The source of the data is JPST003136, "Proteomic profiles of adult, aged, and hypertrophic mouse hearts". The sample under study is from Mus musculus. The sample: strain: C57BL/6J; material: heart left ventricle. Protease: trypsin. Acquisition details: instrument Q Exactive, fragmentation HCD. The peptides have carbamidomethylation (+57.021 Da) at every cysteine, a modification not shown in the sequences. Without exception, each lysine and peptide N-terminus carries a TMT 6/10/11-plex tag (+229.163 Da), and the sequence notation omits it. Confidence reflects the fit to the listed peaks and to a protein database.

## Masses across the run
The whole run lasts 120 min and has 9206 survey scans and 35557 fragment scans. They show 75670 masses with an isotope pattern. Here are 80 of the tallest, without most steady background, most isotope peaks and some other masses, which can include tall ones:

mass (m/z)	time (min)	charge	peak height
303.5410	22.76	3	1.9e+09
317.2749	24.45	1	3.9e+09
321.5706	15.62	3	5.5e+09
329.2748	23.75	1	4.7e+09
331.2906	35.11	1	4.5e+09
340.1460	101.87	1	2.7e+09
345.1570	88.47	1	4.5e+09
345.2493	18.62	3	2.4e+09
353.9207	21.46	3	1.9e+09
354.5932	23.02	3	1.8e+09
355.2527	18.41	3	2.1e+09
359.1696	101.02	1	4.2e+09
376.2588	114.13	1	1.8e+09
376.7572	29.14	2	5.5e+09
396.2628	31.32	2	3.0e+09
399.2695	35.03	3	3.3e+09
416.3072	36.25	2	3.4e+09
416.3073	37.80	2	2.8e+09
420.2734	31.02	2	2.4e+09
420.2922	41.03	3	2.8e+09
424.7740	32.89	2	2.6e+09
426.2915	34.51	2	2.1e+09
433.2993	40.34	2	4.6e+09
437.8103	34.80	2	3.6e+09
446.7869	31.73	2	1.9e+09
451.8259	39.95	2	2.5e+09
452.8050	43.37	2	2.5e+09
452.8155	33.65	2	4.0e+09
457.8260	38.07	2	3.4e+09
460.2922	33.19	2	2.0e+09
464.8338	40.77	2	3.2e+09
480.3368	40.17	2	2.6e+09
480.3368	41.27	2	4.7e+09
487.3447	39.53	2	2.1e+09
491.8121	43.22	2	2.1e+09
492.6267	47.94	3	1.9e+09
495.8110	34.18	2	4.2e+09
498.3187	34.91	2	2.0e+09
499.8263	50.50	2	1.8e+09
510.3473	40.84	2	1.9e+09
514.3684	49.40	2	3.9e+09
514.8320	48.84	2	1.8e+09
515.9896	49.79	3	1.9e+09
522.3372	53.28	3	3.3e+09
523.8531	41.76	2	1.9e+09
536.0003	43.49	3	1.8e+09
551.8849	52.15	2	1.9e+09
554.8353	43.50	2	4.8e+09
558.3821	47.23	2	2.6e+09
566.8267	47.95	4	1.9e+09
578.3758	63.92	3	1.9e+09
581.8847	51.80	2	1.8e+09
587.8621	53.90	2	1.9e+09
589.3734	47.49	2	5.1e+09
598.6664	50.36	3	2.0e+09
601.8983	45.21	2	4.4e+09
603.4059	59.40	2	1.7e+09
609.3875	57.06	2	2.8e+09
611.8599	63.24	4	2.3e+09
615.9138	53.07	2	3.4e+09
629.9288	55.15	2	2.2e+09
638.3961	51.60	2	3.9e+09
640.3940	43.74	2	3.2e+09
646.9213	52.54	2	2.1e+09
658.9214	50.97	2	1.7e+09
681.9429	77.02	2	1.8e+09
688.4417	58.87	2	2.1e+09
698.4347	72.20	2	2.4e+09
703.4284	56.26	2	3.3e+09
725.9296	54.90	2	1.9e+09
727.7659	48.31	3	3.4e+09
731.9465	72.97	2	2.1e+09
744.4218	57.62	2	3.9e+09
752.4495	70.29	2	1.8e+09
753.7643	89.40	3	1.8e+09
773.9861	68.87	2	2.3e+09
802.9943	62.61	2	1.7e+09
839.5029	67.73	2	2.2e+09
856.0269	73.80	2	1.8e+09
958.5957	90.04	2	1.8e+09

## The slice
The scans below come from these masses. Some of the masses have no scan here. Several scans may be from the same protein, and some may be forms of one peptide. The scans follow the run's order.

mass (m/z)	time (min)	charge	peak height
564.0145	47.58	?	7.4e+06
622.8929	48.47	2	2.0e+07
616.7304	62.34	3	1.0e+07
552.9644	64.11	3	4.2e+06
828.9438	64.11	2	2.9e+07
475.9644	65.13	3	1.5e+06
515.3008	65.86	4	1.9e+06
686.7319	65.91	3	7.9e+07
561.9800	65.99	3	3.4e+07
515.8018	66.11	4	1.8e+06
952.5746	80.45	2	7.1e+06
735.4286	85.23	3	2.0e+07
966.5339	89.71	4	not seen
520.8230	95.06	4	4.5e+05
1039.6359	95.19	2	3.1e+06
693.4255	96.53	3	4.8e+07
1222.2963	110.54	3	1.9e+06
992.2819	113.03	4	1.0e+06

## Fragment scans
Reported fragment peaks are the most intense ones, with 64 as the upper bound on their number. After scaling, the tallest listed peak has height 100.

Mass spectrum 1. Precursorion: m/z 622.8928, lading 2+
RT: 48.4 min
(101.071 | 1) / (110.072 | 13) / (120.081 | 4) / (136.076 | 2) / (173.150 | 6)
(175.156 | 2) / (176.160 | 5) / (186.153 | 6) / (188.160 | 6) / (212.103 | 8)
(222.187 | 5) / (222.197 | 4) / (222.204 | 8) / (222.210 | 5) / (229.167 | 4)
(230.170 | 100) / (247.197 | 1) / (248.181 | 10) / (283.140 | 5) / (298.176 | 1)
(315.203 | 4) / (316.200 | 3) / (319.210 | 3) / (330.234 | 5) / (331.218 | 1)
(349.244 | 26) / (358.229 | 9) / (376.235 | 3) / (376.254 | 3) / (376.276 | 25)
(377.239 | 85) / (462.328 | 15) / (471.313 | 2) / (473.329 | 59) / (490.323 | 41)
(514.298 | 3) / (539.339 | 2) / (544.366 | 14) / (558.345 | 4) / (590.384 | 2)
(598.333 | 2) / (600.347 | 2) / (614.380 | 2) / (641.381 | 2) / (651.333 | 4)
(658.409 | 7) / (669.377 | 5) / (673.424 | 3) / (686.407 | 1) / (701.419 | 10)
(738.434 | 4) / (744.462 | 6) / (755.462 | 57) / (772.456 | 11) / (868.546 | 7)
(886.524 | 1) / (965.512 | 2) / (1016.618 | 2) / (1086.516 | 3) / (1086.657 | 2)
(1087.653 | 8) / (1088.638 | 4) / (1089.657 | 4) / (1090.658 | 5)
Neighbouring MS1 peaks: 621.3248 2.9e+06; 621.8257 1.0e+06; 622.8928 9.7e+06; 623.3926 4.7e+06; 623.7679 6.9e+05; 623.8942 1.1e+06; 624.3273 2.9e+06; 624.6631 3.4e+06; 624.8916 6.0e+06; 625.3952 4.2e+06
Peaks accounted for: y1 (376.276), y2 (473.329), y3 (544.366), y4 (658.409), y5 (755.462), y6 (868.546), b1 (377.239), b2 (490.323), b4 (701.419), b5 (772.456), y4-NH3 (641.381), y5-NH3 (738.434), a1 (349.244), a2 (462.328), a4 (673.424), a5 (744.462), prec-NH3²⁺ (614.380), int(PN) (212.103), int(PNA) (283.140), imm(F) (120.081), cleaved tag (230.170)
Suggested sequence: FLPNAPK (very high)
Source protein: ATP-dependent RNA helicase DDX1 (Ddx1, Q91VR5)

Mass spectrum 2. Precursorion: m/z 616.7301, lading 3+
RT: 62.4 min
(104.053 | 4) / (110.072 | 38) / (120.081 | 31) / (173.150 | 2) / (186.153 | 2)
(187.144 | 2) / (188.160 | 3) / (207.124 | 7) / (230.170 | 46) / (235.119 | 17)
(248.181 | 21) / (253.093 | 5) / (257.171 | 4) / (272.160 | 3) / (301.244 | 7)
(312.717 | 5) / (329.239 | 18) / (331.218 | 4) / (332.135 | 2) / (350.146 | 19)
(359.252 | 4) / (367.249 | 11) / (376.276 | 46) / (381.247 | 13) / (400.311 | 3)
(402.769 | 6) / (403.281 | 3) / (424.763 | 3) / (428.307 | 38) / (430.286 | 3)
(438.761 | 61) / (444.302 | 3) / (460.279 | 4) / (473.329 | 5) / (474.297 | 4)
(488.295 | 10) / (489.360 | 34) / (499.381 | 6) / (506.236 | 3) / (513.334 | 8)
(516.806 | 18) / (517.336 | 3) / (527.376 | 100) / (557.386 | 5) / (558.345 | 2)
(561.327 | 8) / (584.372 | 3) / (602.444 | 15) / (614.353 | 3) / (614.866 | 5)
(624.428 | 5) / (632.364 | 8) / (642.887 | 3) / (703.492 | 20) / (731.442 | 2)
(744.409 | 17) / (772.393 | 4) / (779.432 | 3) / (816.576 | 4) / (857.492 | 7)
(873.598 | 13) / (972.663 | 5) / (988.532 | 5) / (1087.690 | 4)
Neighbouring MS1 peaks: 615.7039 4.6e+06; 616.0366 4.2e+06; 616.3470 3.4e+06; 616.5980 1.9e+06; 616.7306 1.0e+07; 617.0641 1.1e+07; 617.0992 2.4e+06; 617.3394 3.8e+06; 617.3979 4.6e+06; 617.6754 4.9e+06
Peaks accounted for: y1 (376.276), y2 (489.360), y3 (602.444), y4 (703.492), y5 (816.576), y6 (873.598), y7 (972.663), y8 (1087.690), y11³⁺ (474.297), b1 (329.239), b2 (428.307), b3 (527.376), b4 (624.428), b5²⁺ (381.247), b6²⁺ (438.761), b7²⁺ (488.295), b8²⁺ (516.806), y1-NH3 (359.252), b10-H2O²⁺ (614.866), a1 (301.244), a2 (400.311), a3 (499.381), int(PH-CO) (207.124), int(PH) (235.119), int(HD) (253.093), int(GLT) (272.160), int(PHD) (350.146), int(PHDVG) (506.236), imm(H) (110.072), cleaved tag (230.170)
Suggested sequence: VVVPHDVGLTILK (very high)
Source protein: Heat shock 70 kDa protein 12B (Hspa12b, Q9CZJ2)

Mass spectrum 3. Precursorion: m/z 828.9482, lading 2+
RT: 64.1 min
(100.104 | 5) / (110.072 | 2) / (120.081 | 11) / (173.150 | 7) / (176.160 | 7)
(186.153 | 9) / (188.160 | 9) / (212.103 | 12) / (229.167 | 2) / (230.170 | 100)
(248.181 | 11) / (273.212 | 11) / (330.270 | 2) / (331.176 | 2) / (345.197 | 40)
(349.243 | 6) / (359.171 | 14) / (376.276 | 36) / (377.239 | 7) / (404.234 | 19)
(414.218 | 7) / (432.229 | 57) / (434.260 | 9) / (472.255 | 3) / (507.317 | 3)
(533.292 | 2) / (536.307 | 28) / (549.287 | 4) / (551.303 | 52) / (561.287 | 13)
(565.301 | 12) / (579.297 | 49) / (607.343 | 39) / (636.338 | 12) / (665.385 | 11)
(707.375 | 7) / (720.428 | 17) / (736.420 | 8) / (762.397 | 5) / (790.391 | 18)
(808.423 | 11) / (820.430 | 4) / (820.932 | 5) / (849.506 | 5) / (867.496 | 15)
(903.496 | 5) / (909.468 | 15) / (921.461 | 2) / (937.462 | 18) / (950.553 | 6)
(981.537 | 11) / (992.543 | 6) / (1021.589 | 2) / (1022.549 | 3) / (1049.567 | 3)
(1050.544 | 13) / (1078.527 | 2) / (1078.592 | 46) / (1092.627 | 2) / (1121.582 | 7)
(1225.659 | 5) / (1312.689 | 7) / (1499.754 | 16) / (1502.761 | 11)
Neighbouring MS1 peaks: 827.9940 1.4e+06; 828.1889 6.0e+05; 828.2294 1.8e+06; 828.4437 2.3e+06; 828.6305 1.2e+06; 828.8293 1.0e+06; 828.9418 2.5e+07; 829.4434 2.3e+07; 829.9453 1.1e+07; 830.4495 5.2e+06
Peaks accounted for: y1 (376.276), y2 (536.307), y3 (607.343), y4 (720.428), y5 (867.496), y6 (981.537), y7 (1078.592), y8 (1225.659), y9 (1312.689), b1 (345.197), b2 (432.229), b3 (579.297), b5 (790.391), b6 (937.462), b7 (1050.544), b8 (1121.582), b2-H2O (414.218), b3-H2O (561.287), a2 (404.234), a3 (551.303), a5 (762.397), a6 (909.468), a7 (1022.549), prec-NH3²⁺ (820.430), int(PN) (212.103), int(FPN) (359.171), int(PNFL) (472.255), imm(F) (120.081), cleaved tag (230.170), prec-NH3²⁺+i (820.932)
Suggested sequence: DSFPNFLACK (very high)
Source protein: NADH dehydrogenase [ubiquinone] 1 beta subcomplex subunit 7 (Ndufb7, Q9CR61)
Likely interfering peptide: FGMAATLAGTMK, 2+, precursor 828.97. Ions: b2 (434.260), y2 (507.317), b3 (565.301), b4 (636.338), y4 (665.385), b5 (707.375), y5 (736.420), b6 (808.423), y6 (849.506), y7 (950.553), b8 (992.543), y8 (1021.589), b9 (1049.567), y9 (1092.627)

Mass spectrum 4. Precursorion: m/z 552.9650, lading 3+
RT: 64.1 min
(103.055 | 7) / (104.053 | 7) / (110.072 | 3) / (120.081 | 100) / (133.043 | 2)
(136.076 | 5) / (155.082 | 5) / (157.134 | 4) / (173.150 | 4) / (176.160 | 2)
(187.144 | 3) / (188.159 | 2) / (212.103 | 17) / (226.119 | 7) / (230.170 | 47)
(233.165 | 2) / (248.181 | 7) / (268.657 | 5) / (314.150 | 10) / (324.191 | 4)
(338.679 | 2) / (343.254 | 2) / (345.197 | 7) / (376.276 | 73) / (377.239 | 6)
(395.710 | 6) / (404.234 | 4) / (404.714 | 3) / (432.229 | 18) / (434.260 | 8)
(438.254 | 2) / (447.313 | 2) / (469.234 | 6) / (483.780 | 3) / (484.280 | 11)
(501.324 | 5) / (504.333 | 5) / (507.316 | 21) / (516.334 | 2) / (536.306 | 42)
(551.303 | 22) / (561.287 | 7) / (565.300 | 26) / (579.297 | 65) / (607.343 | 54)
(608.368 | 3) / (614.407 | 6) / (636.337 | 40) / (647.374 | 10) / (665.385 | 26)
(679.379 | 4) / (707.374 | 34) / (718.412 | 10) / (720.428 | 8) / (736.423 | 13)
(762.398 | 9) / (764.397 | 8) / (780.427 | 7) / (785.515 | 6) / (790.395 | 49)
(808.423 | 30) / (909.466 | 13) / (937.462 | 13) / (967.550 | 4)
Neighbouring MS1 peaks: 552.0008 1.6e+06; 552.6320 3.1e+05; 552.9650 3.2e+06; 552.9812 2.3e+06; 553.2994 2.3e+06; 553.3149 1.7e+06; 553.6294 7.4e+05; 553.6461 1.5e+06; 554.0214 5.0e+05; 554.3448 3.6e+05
Same neutral mass as scan 3, at another charge and at about the same time. Shared peaks include that scan's b2, b3, b5, b6, y1, y2, y3 and y4.
Peaks accounted for: y1 (376.276), y2 (536.306), y2²⁺ (268.657), y3 (607.343), y4 (720.428), b1 (345.197), b2 (432.229), b3 (579.297), b5 (790.395), b6 (937.462), b3-H2O (561.287), a2 (404.234), a3 (551.303), a5 (762.398), a6 (909.466), int(PN) (212.103), imm(F) (120.081), imm(C(cam)) (133.043), cleaved tag (230.170)
Suggested sequence: DSFPNFLACK (very high)
Source protein: NADH dehydrogenase [ubiquinone] 1 beta subcomplex subunit 7 (Ndufb7, Q9CR61)
Likely interfering peptide: FGMAATLAGTMK, 3+, precursor 552.98. Ions: b2 (434.260), y2 (507.316), b3 (565.300), y3 (608.368), b4 (636.337), y4 (665.385), b5 (707.374), y5 (736.423), b6 (808.423)

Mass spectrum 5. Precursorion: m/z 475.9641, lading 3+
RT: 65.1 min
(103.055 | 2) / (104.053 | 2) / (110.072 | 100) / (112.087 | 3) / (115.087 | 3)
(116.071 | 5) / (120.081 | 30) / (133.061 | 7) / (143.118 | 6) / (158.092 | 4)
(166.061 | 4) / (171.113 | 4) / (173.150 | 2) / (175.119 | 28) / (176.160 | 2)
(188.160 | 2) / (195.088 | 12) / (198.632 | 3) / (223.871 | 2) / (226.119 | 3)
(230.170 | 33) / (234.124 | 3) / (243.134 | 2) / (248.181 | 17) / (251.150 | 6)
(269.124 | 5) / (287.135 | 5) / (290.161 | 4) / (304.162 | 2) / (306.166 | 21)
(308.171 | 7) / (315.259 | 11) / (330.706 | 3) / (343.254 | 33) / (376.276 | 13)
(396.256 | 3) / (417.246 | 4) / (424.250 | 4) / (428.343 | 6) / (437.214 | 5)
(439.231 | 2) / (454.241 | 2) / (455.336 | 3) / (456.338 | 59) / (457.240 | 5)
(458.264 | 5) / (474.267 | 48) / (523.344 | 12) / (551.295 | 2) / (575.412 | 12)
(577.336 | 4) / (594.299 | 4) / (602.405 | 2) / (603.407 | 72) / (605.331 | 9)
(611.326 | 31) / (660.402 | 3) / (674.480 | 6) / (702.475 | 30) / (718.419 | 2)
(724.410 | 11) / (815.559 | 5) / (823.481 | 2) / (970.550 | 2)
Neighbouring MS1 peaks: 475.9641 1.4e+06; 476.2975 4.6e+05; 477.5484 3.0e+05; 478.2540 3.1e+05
Peaks accounted for: y1 (175.119), y2 (304.162), y3 (417.246), y4 (474.267), y5 (611.326), y5²⁺ (306.166), y6 (724.410), y7 (823.481), y8 (970.550), b1 (343.254), b2 (456.338), b3 (603.407), b4 (702.475), b5 (815.559), y1-NH3 (158.092), y2-NH3 (287.135), y4-NH3 (457.240), y5-NH3 (594.299), a1 (315.259), a2 (428.343), a3 (575.412), a4 (674.480), int(GL-CO) (143.118), int(GL) (171.113), int(HG) (195.088), int(LE) (243.134), int(LH) (251.150), int(LHG) (308.171), int(HGLE) (437.214), imm(H) (110.072), imm(R-NH3) (112.087), imm(F) (120.081), cleaved tag (230.170)
Suggested sequence: LLFVLHGLER (very high)
Source protein: NLR family member X1 (Nlrx1, Q3TL44)

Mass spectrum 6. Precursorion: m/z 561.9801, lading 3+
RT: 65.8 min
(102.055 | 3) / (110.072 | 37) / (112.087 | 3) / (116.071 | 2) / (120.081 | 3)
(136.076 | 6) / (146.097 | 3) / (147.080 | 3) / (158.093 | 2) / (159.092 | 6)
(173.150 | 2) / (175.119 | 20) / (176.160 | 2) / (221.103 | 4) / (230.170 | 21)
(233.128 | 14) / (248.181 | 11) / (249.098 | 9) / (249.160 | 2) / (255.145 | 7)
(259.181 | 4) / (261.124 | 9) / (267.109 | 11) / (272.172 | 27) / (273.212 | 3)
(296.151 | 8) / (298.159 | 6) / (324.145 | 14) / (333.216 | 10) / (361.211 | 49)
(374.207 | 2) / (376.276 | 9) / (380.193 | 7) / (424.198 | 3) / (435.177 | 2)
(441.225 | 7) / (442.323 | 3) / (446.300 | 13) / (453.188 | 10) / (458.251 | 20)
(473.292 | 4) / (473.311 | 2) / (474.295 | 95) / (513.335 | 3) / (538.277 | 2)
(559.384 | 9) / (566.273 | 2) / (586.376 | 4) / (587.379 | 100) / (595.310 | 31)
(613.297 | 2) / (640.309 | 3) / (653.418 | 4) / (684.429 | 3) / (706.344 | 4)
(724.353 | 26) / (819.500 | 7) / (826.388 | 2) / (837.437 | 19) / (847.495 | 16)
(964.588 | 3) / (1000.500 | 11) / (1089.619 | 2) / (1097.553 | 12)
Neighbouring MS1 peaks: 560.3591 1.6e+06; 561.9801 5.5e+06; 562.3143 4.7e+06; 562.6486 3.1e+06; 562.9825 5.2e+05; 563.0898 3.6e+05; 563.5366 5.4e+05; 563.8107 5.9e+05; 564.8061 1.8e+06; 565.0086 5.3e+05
Peaks accounted for: y1 (175.119), y2 (272.172), y3 (458.251), y4 (595.310), y4²⁺ (298.159), y5 (724.353), y6 (837.437), y7 (1000.500), y8 (1097.553), b1 (361.211), b2 (474.295), b3 (587.379), b4 (684.429), b5 (847.495), b7 (1089.619), y1-NH3 (158.093), y2-NH3 (255.145), y3-NH3 (441.225), y5-H2O (706.344), a1 (333.216), a2 (446.300), a3 (559.384), a5 (819.500), int(PY-CO) (233.128), int(EH-H2O) (249.098), int(PY) (261.124), int(EH) (267.109), int(HW-CO) (296.151), int(HW) (324.145), int(IPY) (374.207), int(IEH) (380.193), int(EHW-H2O) (435.177), int(EHW) (453.188), int(IEHW) (566.273), int(PYIEH) (640.309), int(PYIEHW) (826.388), imm(E) (102.055), imm(H) (110.072), imm(R-NH3) (112.087), imm(Y) (136.076), imm(W) (159.092), cleaved tag (230.170)
Suggested sequence: MLIPYIEHWPR (very high)
Source protein: Ubiquinone biosynthesis protein COQ9, mitochondrial (Coq9, Q8K1Z0)

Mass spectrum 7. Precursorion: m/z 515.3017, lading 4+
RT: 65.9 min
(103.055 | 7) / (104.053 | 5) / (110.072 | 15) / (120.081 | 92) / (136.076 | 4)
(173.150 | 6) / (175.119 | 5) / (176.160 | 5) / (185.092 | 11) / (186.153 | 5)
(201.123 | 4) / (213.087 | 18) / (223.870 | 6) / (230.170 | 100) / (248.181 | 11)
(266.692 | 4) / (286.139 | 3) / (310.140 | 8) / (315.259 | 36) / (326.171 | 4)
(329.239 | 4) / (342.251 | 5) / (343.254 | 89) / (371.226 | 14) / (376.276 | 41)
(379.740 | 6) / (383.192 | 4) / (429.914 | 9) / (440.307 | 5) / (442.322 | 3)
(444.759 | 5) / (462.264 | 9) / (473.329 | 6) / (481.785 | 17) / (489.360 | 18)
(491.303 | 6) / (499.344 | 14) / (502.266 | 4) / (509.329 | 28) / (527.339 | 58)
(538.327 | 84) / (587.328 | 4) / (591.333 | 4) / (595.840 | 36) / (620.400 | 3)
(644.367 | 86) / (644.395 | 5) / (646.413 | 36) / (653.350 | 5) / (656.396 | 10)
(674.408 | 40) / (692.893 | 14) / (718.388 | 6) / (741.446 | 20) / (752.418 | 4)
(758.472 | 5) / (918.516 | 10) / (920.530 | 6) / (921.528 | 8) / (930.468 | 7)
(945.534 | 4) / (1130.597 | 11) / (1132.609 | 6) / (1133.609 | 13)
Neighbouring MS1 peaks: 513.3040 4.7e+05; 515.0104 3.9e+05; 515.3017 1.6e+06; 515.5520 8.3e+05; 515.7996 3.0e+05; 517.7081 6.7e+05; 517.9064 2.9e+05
Peaks accounted for: y1 (376.276), y2²⁺ (266.692), y4 (758.472), y4²⁺ (379.740), y6²⁺ (481.785), y7²⁺ (538.327), y8²⁺ (595.840), y9²⁺ (644.367), y9³⁺ (429.914), y10²⁺ (692.893), y10³⁺ (462.264), b1 (343.254), b2 (440.307), b3 (527.339), b4 (674.408), y3-NH3 (644.395), y4-NH3 (741.446), y4-NH3²⁺ (371.226), y5-NH3²⁺ (444.759), y6-NH3 (945.534), y8-NH3²⁺ (587.328), b3-H2O (509.329), b4-H2O (656.396), a1 (315.259), a3 (499.344), a4 (646.413), int(PS) (185.092), int(PD) (213.087), int(DLG) (286.139), int(PPD) (310.140), int(PDL) (326.171), int(PDLG) (383.192), imm(F) (120.081), cleaved tag (230.170)
Suggested sequence: IPSFPPDLGFPERK (very high)
Source protein: NADH dehydrogenase [ubiquinone] 1 beta subcomplex subunit 7 (Ndufb7, Q9CR61)

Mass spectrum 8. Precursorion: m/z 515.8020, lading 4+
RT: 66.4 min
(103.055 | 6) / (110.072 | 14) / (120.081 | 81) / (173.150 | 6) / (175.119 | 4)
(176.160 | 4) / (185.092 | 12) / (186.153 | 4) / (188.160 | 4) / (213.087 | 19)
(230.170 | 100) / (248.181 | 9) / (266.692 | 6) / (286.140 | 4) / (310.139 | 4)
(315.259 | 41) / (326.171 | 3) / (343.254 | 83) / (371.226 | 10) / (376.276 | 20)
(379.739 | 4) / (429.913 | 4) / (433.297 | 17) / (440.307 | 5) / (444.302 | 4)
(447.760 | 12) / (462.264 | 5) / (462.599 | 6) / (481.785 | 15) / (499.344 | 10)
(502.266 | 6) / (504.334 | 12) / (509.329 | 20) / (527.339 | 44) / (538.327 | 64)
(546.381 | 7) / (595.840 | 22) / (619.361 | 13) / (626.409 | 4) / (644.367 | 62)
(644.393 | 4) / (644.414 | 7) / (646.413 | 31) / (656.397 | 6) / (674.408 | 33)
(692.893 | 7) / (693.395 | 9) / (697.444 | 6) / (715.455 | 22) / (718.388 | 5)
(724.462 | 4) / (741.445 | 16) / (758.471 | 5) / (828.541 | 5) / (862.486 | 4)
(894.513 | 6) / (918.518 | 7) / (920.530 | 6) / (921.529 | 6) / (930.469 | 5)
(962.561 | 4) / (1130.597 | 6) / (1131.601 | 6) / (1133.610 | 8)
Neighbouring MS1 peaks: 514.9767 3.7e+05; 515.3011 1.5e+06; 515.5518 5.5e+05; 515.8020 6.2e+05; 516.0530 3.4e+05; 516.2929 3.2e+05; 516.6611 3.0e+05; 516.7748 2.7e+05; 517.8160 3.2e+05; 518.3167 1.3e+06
Peaks accounted for: y1 (376.276), y2²⁺ (266.692), y4 (758.471), y4²⁺ (379.739), y6 (962.561), y6²⁺ (481.785), y7²⁺ (538.327), y8²⁺ (595.840), y9²⁺ (644.367), y9³⁺ (429.913), y10²⁺ (692.893), y10³⁺ (462.264), b1 (343.254), b2 (440.307), b3 (527.339), b4 (674.408), y3-NH3 (644.393), y4-NH3 (741.445), y4-NH3²⁺ (371.226), b3-H2O (509.329), b4-H2O (656.397), a1 (315.259), a3 (499.344), a4 (646.413), int(PS) (185.092), int(PD) (213.087), int(DLG) (286.140), int(PPD) (310.139), int(PDL) (326.171), imm(F) (120.081), cleaved tag (230.170), y10³⁺+i (462.599), y10²⁺+i (693.395)
Suggested sequence: IPSFPPDLGFPERK with an M+2 precursor (very high)
Source protein: NADH dehydrogenase [ubiquinone] 1 beta subcomplex subunit 7 (Ndufb7, Q9CR61)

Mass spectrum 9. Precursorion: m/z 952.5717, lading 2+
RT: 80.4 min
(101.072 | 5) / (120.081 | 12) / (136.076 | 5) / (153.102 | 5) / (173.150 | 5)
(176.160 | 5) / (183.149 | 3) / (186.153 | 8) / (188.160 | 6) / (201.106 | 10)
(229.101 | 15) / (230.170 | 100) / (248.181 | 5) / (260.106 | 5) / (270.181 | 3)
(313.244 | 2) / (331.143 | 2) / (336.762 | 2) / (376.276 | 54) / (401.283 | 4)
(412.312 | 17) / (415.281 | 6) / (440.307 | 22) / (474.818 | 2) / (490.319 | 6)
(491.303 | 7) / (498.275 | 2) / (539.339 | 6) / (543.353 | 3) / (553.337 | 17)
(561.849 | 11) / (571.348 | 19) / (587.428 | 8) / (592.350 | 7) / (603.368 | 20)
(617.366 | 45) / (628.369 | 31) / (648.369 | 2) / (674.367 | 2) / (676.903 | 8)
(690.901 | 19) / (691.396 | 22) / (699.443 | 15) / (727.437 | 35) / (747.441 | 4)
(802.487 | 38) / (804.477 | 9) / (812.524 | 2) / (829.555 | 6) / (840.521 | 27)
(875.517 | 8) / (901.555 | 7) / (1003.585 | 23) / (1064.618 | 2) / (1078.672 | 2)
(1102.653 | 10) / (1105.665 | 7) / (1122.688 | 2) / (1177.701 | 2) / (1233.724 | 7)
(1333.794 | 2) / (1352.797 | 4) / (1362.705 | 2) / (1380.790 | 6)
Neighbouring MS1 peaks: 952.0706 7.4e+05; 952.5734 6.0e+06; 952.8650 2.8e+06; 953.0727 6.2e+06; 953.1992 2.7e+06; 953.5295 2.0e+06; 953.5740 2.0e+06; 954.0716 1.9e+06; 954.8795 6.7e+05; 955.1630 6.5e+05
Peaks accounted for: y1 (376.276), y2 (491.303), y3 (592.350), y5 (802.487), y6 (901.555), y7 (1064.618), y8 (1177.701), y10 (1333.794), b2 (440.307), b3 (571.348), b4 (628.369), b5 (727.437), b6 (840.521), b7 (1003.585), b8 (1102.653), b3-H2O (553.337), a2 (412.312), a3 (543.353), a5 (699.443), a6 (812.524), int(GVI) (270.181), imm(Y) (136.076), cleaved tag (230.170)
Suggested sequence: PLMGVIYVPLTDK (very high)
Source protein: Protein-L-isoaspartate O-methyltransferase (Pcmt1, E0CYV0)

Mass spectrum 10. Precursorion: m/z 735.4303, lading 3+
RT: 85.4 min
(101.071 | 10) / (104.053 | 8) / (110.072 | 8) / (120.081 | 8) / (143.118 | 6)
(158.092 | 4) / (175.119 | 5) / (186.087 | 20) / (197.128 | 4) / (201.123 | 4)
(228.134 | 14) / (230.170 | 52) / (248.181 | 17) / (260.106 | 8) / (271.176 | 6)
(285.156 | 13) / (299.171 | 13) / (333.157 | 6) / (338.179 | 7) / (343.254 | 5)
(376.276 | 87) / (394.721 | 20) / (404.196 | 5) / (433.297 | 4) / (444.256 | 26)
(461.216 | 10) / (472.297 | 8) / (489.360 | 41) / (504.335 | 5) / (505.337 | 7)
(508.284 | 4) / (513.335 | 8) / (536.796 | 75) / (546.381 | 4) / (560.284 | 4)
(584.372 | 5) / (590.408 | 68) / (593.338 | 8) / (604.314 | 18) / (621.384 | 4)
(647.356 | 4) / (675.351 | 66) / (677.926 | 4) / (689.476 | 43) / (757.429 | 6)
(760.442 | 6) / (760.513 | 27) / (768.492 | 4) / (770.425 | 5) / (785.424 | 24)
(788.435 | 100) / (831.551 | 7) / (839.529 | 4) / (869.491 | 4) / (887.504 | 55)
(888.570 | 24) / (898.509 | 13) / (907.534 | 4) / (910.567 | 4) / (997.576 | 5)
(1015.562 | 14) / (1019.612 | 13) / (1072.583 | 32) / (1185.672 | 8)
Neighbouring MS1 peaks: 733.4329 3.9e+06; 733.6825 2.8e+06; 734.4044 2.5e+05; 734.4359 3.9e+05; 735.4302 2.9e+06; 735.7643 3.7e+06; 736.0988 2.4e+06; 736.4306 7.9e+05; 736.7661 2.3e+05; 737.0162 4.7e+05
Peaks accounted for: y1 (376.276), y2 (489.360), y3 (590.408), y4 (689.476), y5 (760.513), y6 (831.551), y7 (888.570), y8 (1019.612), b4 (604.314), b5 (675.351), b6 (788.435), b7 (887.504), b8 (1015.562), b9 (1072.583), b10 (1185.672), b6-H2O (770.425), b7-H2O (869.491), a5 (647.356), a6 (760.442), int(QG-CO) (158.092), int(QG) (186.087), int(VT) (201.123), int(VQ) (228.134), int(MGA) (260.106), int(VQG) (285.156), int(QGL) (299.171), imm(Q) (101.071), imm(M) (104.053), cleaved tag (230.170)
Suggested sequence: STGEALVQGLMGAAVTLK (very high)
Source protein: Ubiquinone biosynthesis protein COQ9, mitochondrial (Coq9, Q8K1Z0)

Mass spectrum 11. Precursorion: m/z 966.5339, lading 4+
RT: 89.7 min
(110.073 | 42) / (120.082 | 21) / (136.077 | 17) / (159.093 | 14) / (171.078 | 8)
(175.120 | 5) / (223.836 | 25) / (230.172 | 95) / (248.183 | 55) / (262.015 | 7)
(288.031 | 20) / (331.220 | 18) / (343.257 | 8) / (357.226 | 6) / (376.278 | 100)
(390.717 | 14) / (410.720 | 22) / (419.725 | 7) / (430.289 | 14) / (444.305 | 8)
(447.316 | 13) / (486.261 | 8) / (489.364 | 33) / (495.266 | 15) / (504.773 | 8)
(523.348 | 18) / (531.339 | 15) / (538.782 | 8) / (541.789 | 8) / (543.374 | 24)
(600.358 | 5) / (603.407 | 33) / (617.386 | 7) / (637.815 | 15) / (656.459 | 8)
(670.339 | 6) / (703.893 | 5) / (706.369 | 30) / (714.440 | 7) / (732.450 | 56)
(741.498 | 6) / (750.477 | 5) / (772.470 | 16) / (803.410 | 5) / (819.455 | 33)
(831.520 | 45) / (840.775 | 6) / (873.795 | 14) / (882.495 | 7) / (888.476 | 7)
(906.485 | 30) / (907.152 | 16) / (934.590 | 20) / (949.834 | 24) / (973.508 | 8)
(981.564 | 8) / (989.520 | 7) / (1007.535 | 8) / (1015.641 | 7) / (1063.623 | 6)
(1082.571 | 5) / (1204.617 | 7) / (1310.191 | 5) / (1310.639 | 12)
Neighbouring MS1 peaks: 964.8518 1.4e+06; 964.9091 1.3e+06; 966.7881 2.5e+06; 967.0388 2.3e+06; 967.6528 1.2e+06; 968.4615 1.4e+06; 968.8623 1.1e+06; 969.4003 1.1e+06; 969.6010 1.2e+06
Peaks accounted for: no assignments
Suggested sequence: none found

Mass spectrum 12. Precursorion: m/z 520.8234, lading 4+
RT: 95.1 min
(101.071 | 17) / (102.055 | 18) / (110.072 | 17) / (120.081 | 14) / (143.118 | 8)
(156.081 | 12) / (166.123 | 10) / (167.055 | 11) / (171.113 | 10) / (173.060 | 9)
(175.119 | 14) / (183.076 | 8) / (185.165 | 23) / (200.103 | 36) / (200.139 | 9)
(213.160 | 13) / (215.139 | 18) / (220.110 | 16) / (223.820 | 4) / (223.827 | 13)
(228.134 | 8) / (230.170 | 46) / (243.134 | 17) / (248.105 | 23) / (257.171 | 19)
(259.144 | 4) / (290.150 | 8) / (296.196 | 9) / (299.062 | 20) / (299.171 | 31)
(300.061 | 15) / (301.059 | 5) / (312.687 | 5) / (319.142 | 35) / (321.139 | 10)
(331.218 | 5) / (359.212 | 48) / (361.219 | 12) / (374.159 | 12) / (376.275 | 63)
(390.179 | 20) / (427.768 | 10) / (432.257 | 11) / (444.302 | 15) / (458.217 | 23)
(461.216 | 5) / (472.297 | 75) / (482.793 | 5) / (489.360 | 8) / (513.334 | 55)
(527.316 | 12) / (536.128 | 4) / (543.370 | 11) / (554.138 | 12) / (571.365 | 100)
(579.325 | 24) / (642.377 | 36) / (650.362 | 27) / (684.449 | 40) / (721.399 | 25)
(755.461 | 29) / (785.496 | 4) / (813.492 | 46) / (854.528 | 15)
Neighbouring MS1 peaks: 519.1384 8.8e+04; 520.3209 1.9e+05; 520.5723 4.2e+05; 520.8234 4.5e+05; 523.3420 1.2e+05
Peaks accounted for: y1 (376.275), y2 (513.334), y2²⁺ (257.171), y3 (642.377), y4 (755.461), y5 (854.528), y5²⁺ (427.768), y7²⁺ (527.316), b1 (359.212), b2 (472.297), b3 (571.365), b4 (684.449), b5 (813.492), y3-H2O²⁺ (312.687), y6-H2O²⁺ (482.793), a1 (331.218), a2 (444.302), a3 (543.370), a5 (785.496), int(VA-CO) (143.118), int(VA) (171.113), int(IV-CO) (185.165), int(AQ) (200.103), int(QV-CO) (200.139), int(IV) (213.160), int(LE-CO) (215.139), int(QV) (228.134), int(LE) (243.134), int(VAQ) (299.171), imm(Q) (101.071), imm(E) (102.055), imm(H) (110.072), cleaved tag (230.170)
Suggested sequence: EIVLELVAQVLEHK with an M+2 precursor (very high)
Source protein: Calsequestrin-2 (Casq2, O09161)

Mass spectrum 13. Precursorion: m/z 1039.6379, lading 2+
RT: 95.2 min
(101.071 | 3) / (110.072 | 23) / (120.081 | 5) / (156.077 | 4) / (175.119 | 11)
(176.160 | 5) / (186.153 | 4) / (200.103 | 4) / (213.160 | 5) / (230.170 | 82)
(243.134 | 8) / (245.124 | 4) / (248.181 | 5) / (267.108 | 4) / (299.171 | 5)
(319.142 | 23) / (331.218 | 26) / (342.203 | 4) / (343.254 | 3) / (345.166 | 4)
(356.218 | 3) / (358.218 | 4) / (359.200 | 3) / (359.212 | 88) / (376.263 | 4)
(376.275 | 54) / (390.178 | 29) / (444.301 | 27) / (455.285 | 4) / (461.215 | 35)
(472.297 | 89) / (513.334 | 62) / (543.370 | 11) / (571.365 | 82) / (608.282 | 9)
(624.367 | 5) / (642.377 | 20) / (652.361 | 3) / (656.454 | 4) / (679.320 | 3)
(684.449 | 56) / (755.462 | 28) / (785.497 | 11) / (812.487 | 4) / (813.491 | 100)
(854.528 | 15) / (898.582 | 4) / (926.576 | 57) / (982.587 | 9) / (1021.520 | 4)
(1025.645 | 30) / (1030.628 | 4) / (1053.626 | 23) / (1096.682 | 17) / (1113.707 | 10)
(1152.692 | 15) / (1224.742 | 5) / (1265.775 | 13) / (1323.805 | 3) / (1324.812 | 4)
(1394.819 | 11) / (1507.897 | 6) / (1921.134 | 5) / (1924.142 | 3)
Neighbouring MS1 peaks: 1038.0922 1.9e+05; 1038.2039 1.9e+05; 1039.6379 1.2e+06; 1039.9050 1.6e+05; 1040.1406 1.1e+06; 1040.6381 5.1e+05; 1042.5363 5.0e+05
Peaks accounted for: y1 (376.275), y2 (513.334), y3 (642.377), y4 (755.462), y5 (854.528), y6 (982.587), y7 (1053.626), y8 (1152.692), y9 (1265.775), y10 (1394.819), y11 (1507.897), b1 (359.212), b2 (472.297), b3 (571.365), b4 (684.449), b5 (813.491), b6 (926.576), b7 (1025.645), b8 (1096.682), b9 (1224.742), b10 (1323.805), y3-H2O (624.367), a1 (331.218), a2 (444.301), a3 (543.370), a4 (656.454), a5 (785.497), a6 (898.582), prec-H2O²⁺ (1030.628), int(AQ) (200.103), int(IV) (213.160), int(LE) (243.134), int(EH) (267.108), int(VAQ) (299.171), int(VLE) (342.203), int(LEL) (356.218), int(IVLE) (455.285), imm(Q) (101.071), imm(H) (110.072), cleaved tag (230.170), b10+i (1324.812)
Suggested sequence: EIVLELVAQVLEHK (very high)
Source protein: Calsequestrin-2 (Casq2, O09161)

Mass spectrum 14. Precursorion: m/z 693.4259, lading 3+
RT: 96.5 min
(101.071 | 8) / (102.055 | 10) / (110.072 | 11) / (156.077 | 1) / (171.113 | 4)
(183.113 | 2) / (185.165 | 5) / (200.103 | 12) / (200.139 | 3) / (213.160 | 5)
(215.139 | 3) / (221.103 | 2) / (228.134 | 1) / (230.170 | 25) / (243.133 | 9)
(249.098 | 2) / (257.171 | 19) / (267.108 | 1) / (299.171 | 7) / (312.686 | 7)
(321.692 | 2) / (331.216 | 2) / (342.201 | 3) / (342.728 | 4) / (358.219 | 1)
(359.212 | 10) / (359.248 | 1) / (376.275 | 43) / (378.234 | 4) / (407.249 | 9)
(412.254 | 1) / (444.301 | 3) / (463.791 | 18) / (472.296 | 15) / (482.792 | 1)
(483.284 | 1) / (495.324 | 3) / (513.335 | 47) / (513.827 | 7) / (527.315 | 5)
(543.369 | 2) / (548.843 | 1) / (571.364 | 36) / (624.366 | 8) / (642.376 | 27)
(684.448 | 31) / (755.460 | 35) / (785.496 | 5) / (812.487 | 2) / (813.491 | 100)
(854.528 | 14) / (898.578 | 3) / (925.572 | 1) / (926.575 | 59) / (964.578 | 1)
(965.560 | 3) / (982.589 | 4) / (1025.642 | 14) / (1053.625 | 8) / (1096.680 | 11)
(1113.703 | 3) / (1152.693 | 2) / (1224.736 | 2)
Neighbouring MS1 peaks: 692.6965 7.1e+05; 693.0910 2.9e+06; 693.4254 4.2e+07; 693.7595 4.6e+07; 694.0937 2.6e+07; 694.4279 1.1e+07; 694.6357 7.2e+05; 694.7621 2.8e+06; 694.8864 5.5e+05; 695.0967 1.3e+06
The same neutral mass as scan 13, at another charge. The peaks in common include scan 13's y1, y2, y3, y4, y5, y6, y7 and y8.
Peaks accounted for: y1 (376.275), y2 (513.335), y2²⁺ (257.171), y3 (642.376), y3²⁺ (321.692), y4 (755.460), y4²⁺ (378.234), y5 (854.528), y6 (982.589), y7 (1053.625), y7²⁺ (527.315), y8 (1152.693), b1 (359.212), b2 (472.296), b3 (571.364), b4 (684.448), b5 (813.491), b6 (926.575), b7 (1025.642), b8 (1096.680), b9 (1224.736), y1-NH3 (359.248), y2-H2O (495.324), y3-H2O (624.366), y3-H2O²⁺ (312.686), y6-H2O (964.578), y6-NH3 (965.560), y6-H2O²⁺ (482.792), y6-NH3²⁺ (483.284), a1 (331.216), a2 (444.301), a3 (543.369), a5 (785.496), a6 (898.578), int(VA) (171.113), int(IV-CO) (185.165), int(AQ) (200.103), int(QV-CO) (200.139), int(IV) (213.160), int(LE-CO) (215.139), int(QV) (228.134), int(LE) (243.133), int(EH-H2O) (249.098), int(EH) (267.108), int(VAQ) (299.171), int(VLE) (342.201), int(LVAQ) (412.254), imm(Q) (101.071), imm(E) (102.055), imm(H) (110.072), cleaved tag (230.170)
Suggested sequence: EIVLELVAQVLEHK (very high)
Source protein: Calsequestrin-2 (Casq2, O09161)

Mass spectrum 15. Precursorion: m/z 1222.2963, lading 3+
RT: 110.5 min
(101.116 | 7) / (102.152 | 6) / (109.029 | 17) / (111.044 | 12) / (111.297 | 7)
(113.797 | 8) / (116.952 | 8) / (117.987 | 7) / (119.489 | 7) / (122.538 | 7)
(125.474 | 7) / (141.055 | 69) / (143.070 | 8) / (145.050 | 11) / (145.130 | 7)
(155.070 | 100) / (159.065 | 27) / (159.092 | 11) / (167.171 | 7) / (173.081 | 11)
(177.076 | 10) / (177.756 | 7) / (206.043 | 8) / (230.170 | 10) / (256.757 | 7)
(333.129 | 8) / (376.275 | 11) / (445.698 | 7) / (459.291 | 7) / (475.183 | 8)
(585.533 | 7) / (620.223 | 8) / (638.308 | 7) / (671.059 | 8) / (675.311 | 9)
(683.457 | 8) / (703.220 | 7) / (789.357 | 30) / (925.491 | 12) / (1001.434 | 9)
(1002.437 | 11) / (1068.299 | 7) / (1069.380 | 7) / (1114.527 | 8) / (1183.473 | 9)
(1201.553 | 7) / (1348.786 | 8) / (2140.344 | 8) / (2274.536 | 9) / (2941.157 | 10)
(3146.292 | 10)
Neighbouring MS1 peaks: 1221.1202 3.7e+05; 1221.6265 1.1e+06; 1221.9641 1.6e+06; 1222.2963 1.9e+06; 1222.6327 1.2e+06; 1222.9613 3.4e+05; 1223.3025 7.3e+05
Peaks accounted for: y1 (376.275), y5 (925.491), b4 (675.311), b5 (789.357), b7 (1001.434), b8 (1114.527), b9 (1201.553), imm(W) (159.092), cleaved tag (230.170), b7+i (1002.437)
Suggested sequence: DNTDNPDLSILWIDPDDFPLLVAYWEK with an M+2 precursor (high)
Source protein: Calsequestrin-2 (Casq2, O09161)

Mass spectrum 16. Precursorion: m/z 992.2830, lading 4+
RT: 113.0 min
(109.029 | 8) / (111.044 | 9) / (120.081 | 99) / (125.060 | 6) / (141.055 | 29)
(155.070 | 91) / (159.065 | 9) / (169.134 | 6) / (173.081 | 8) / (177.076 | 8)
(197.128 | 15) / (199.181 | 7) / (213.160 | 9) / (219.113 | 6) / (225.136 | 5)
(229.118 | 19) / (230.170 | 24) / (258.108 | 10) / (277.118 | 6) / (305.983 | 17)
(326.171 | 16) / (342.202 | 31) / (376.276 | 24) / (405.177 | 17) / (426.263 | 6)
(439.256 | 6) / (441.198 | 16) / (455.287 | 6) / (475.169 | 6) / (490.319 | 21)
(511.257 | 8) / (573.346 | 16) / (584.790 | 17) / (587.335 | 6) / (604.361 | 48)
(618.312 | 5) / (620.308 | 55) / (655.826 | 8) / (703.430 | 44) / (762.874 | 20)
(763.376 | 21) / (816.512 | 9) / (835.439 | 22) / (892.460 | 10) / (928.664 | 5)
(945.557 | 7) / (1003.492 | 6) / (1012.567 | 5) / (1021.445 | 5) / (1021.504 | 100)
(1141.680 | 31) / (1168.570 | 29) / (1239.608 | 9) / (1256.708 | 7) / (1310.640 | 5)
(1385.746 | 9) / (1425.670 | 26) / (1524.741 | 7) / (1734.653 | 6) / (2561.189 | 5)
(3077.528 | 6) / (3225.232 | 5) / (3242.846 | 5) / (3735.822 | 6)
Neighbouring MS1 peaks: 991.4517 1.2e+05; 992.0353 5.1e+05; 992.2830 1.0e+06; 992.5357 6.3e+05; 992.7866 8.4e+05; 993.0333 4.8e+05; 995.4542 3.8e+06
Peaks accounted for: y1 (376.276), y2 (490.319), y3 (604.361), y4 (703.430), y5 (816.512), y6 (945.557), y8 (1141.680), y9 (1256.708), y10 (1385.746), b3 (573.346), b5 (835.439), b6 (892.460), b7 (1021.504), b8 (1168.570), b9 (1239.608), b10 (1310.640), b11 (1425.670), b12 (1524.741), y3-NH3 (587.335), b7-H2O (1003.492), int(PV-CO) (169.134), int(PV) (197.128), int(VL) (213.160), int(FA) (219.113), int(VE) (229.118), int(AAD) (258.108), int(EF) (277.118), int(PVE) (326.171), int(LVE) (342.202), int(GEFA) (405.177), int(PVEI) (439.256), int(EDPV) (441.198), int(LLDL) (455.287), imm(F) (120.081), cleaved tag (230.170)
Suggested sequence: TIEFDGEFAADVLVEFLLDLIEDPVEIVNNK with an M+1 precursor (very high)
Source protein: Calsequestrin-2 (Casq2, O09161)

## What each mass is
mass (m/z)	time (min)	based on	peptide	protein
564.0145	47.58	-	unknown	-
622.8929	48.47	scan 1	FLPNAPK	Ddx1
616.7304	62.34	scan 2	VVVPHDVGLTILK	Hspa12b
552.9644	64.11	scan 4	DSFPNFLACK	Ndufb7
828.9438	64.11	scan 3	DSFPNFLACK	Ndufb7
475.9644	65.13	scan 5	LLFVLHGLER	Nlrx1
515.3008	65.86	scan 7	IPSFPPDLGFPERK	Ndufb7
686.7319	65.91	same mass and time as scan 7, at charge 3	IPSFPPDLGFPERK	Ndufb7
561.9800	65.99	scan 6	MLIPYIEHWPR	Coq9
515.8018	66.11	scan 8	IPSFPPDLGFPERK with an M+2 precursor	Ndufb7
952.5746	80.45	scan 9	PLMGVIYVPLTDK	Pcmt1
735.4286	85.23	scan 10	STGEALVQGLMGAAVTLK	Coq9
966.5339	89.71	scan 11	unknown	-
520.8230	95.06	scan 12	EIVLELVAQVLEHK with an M+2 precursor	Casq2
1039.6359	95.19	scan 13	EIVLELVAQVLEHK	Casq2
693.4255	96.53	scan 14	EIVLELVAQVLEHK	Casq2
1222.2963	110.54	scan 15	DNTDNPDLSILWIDPDDFPLLVAYWEK with an M+2 precursor	Casq2
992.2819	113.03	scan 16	TIEFDGEFAADVLVEFLLDLIEDPVEIVNNK with an M+1 precursor	Casq2

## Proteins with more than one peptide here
- Scans 3, 4, 7 and 8: 2 peptides of NADH dehydrogenase [ubiquinone] 1 beta subcomplex subunit 7 (Ndufb7, Q9CR61). These scans cover residues 22-35 and 72-81 of its 137 residues.
- Scans 6 and 10: 2 peptides of Ubiquinone biosynthesis protein COQ9, mitochondrial (Coq9, Q8K1Z0). These scans cover residues 187-197 and 287-304 of its 313 residues.
- Scans 12, 13, 14, 15 and 16: 3 peptides of Calsequestrin-2 (Casq2, O09161). These scans cover residues 74-87, 122-152 and 294-320 of its 415 residues.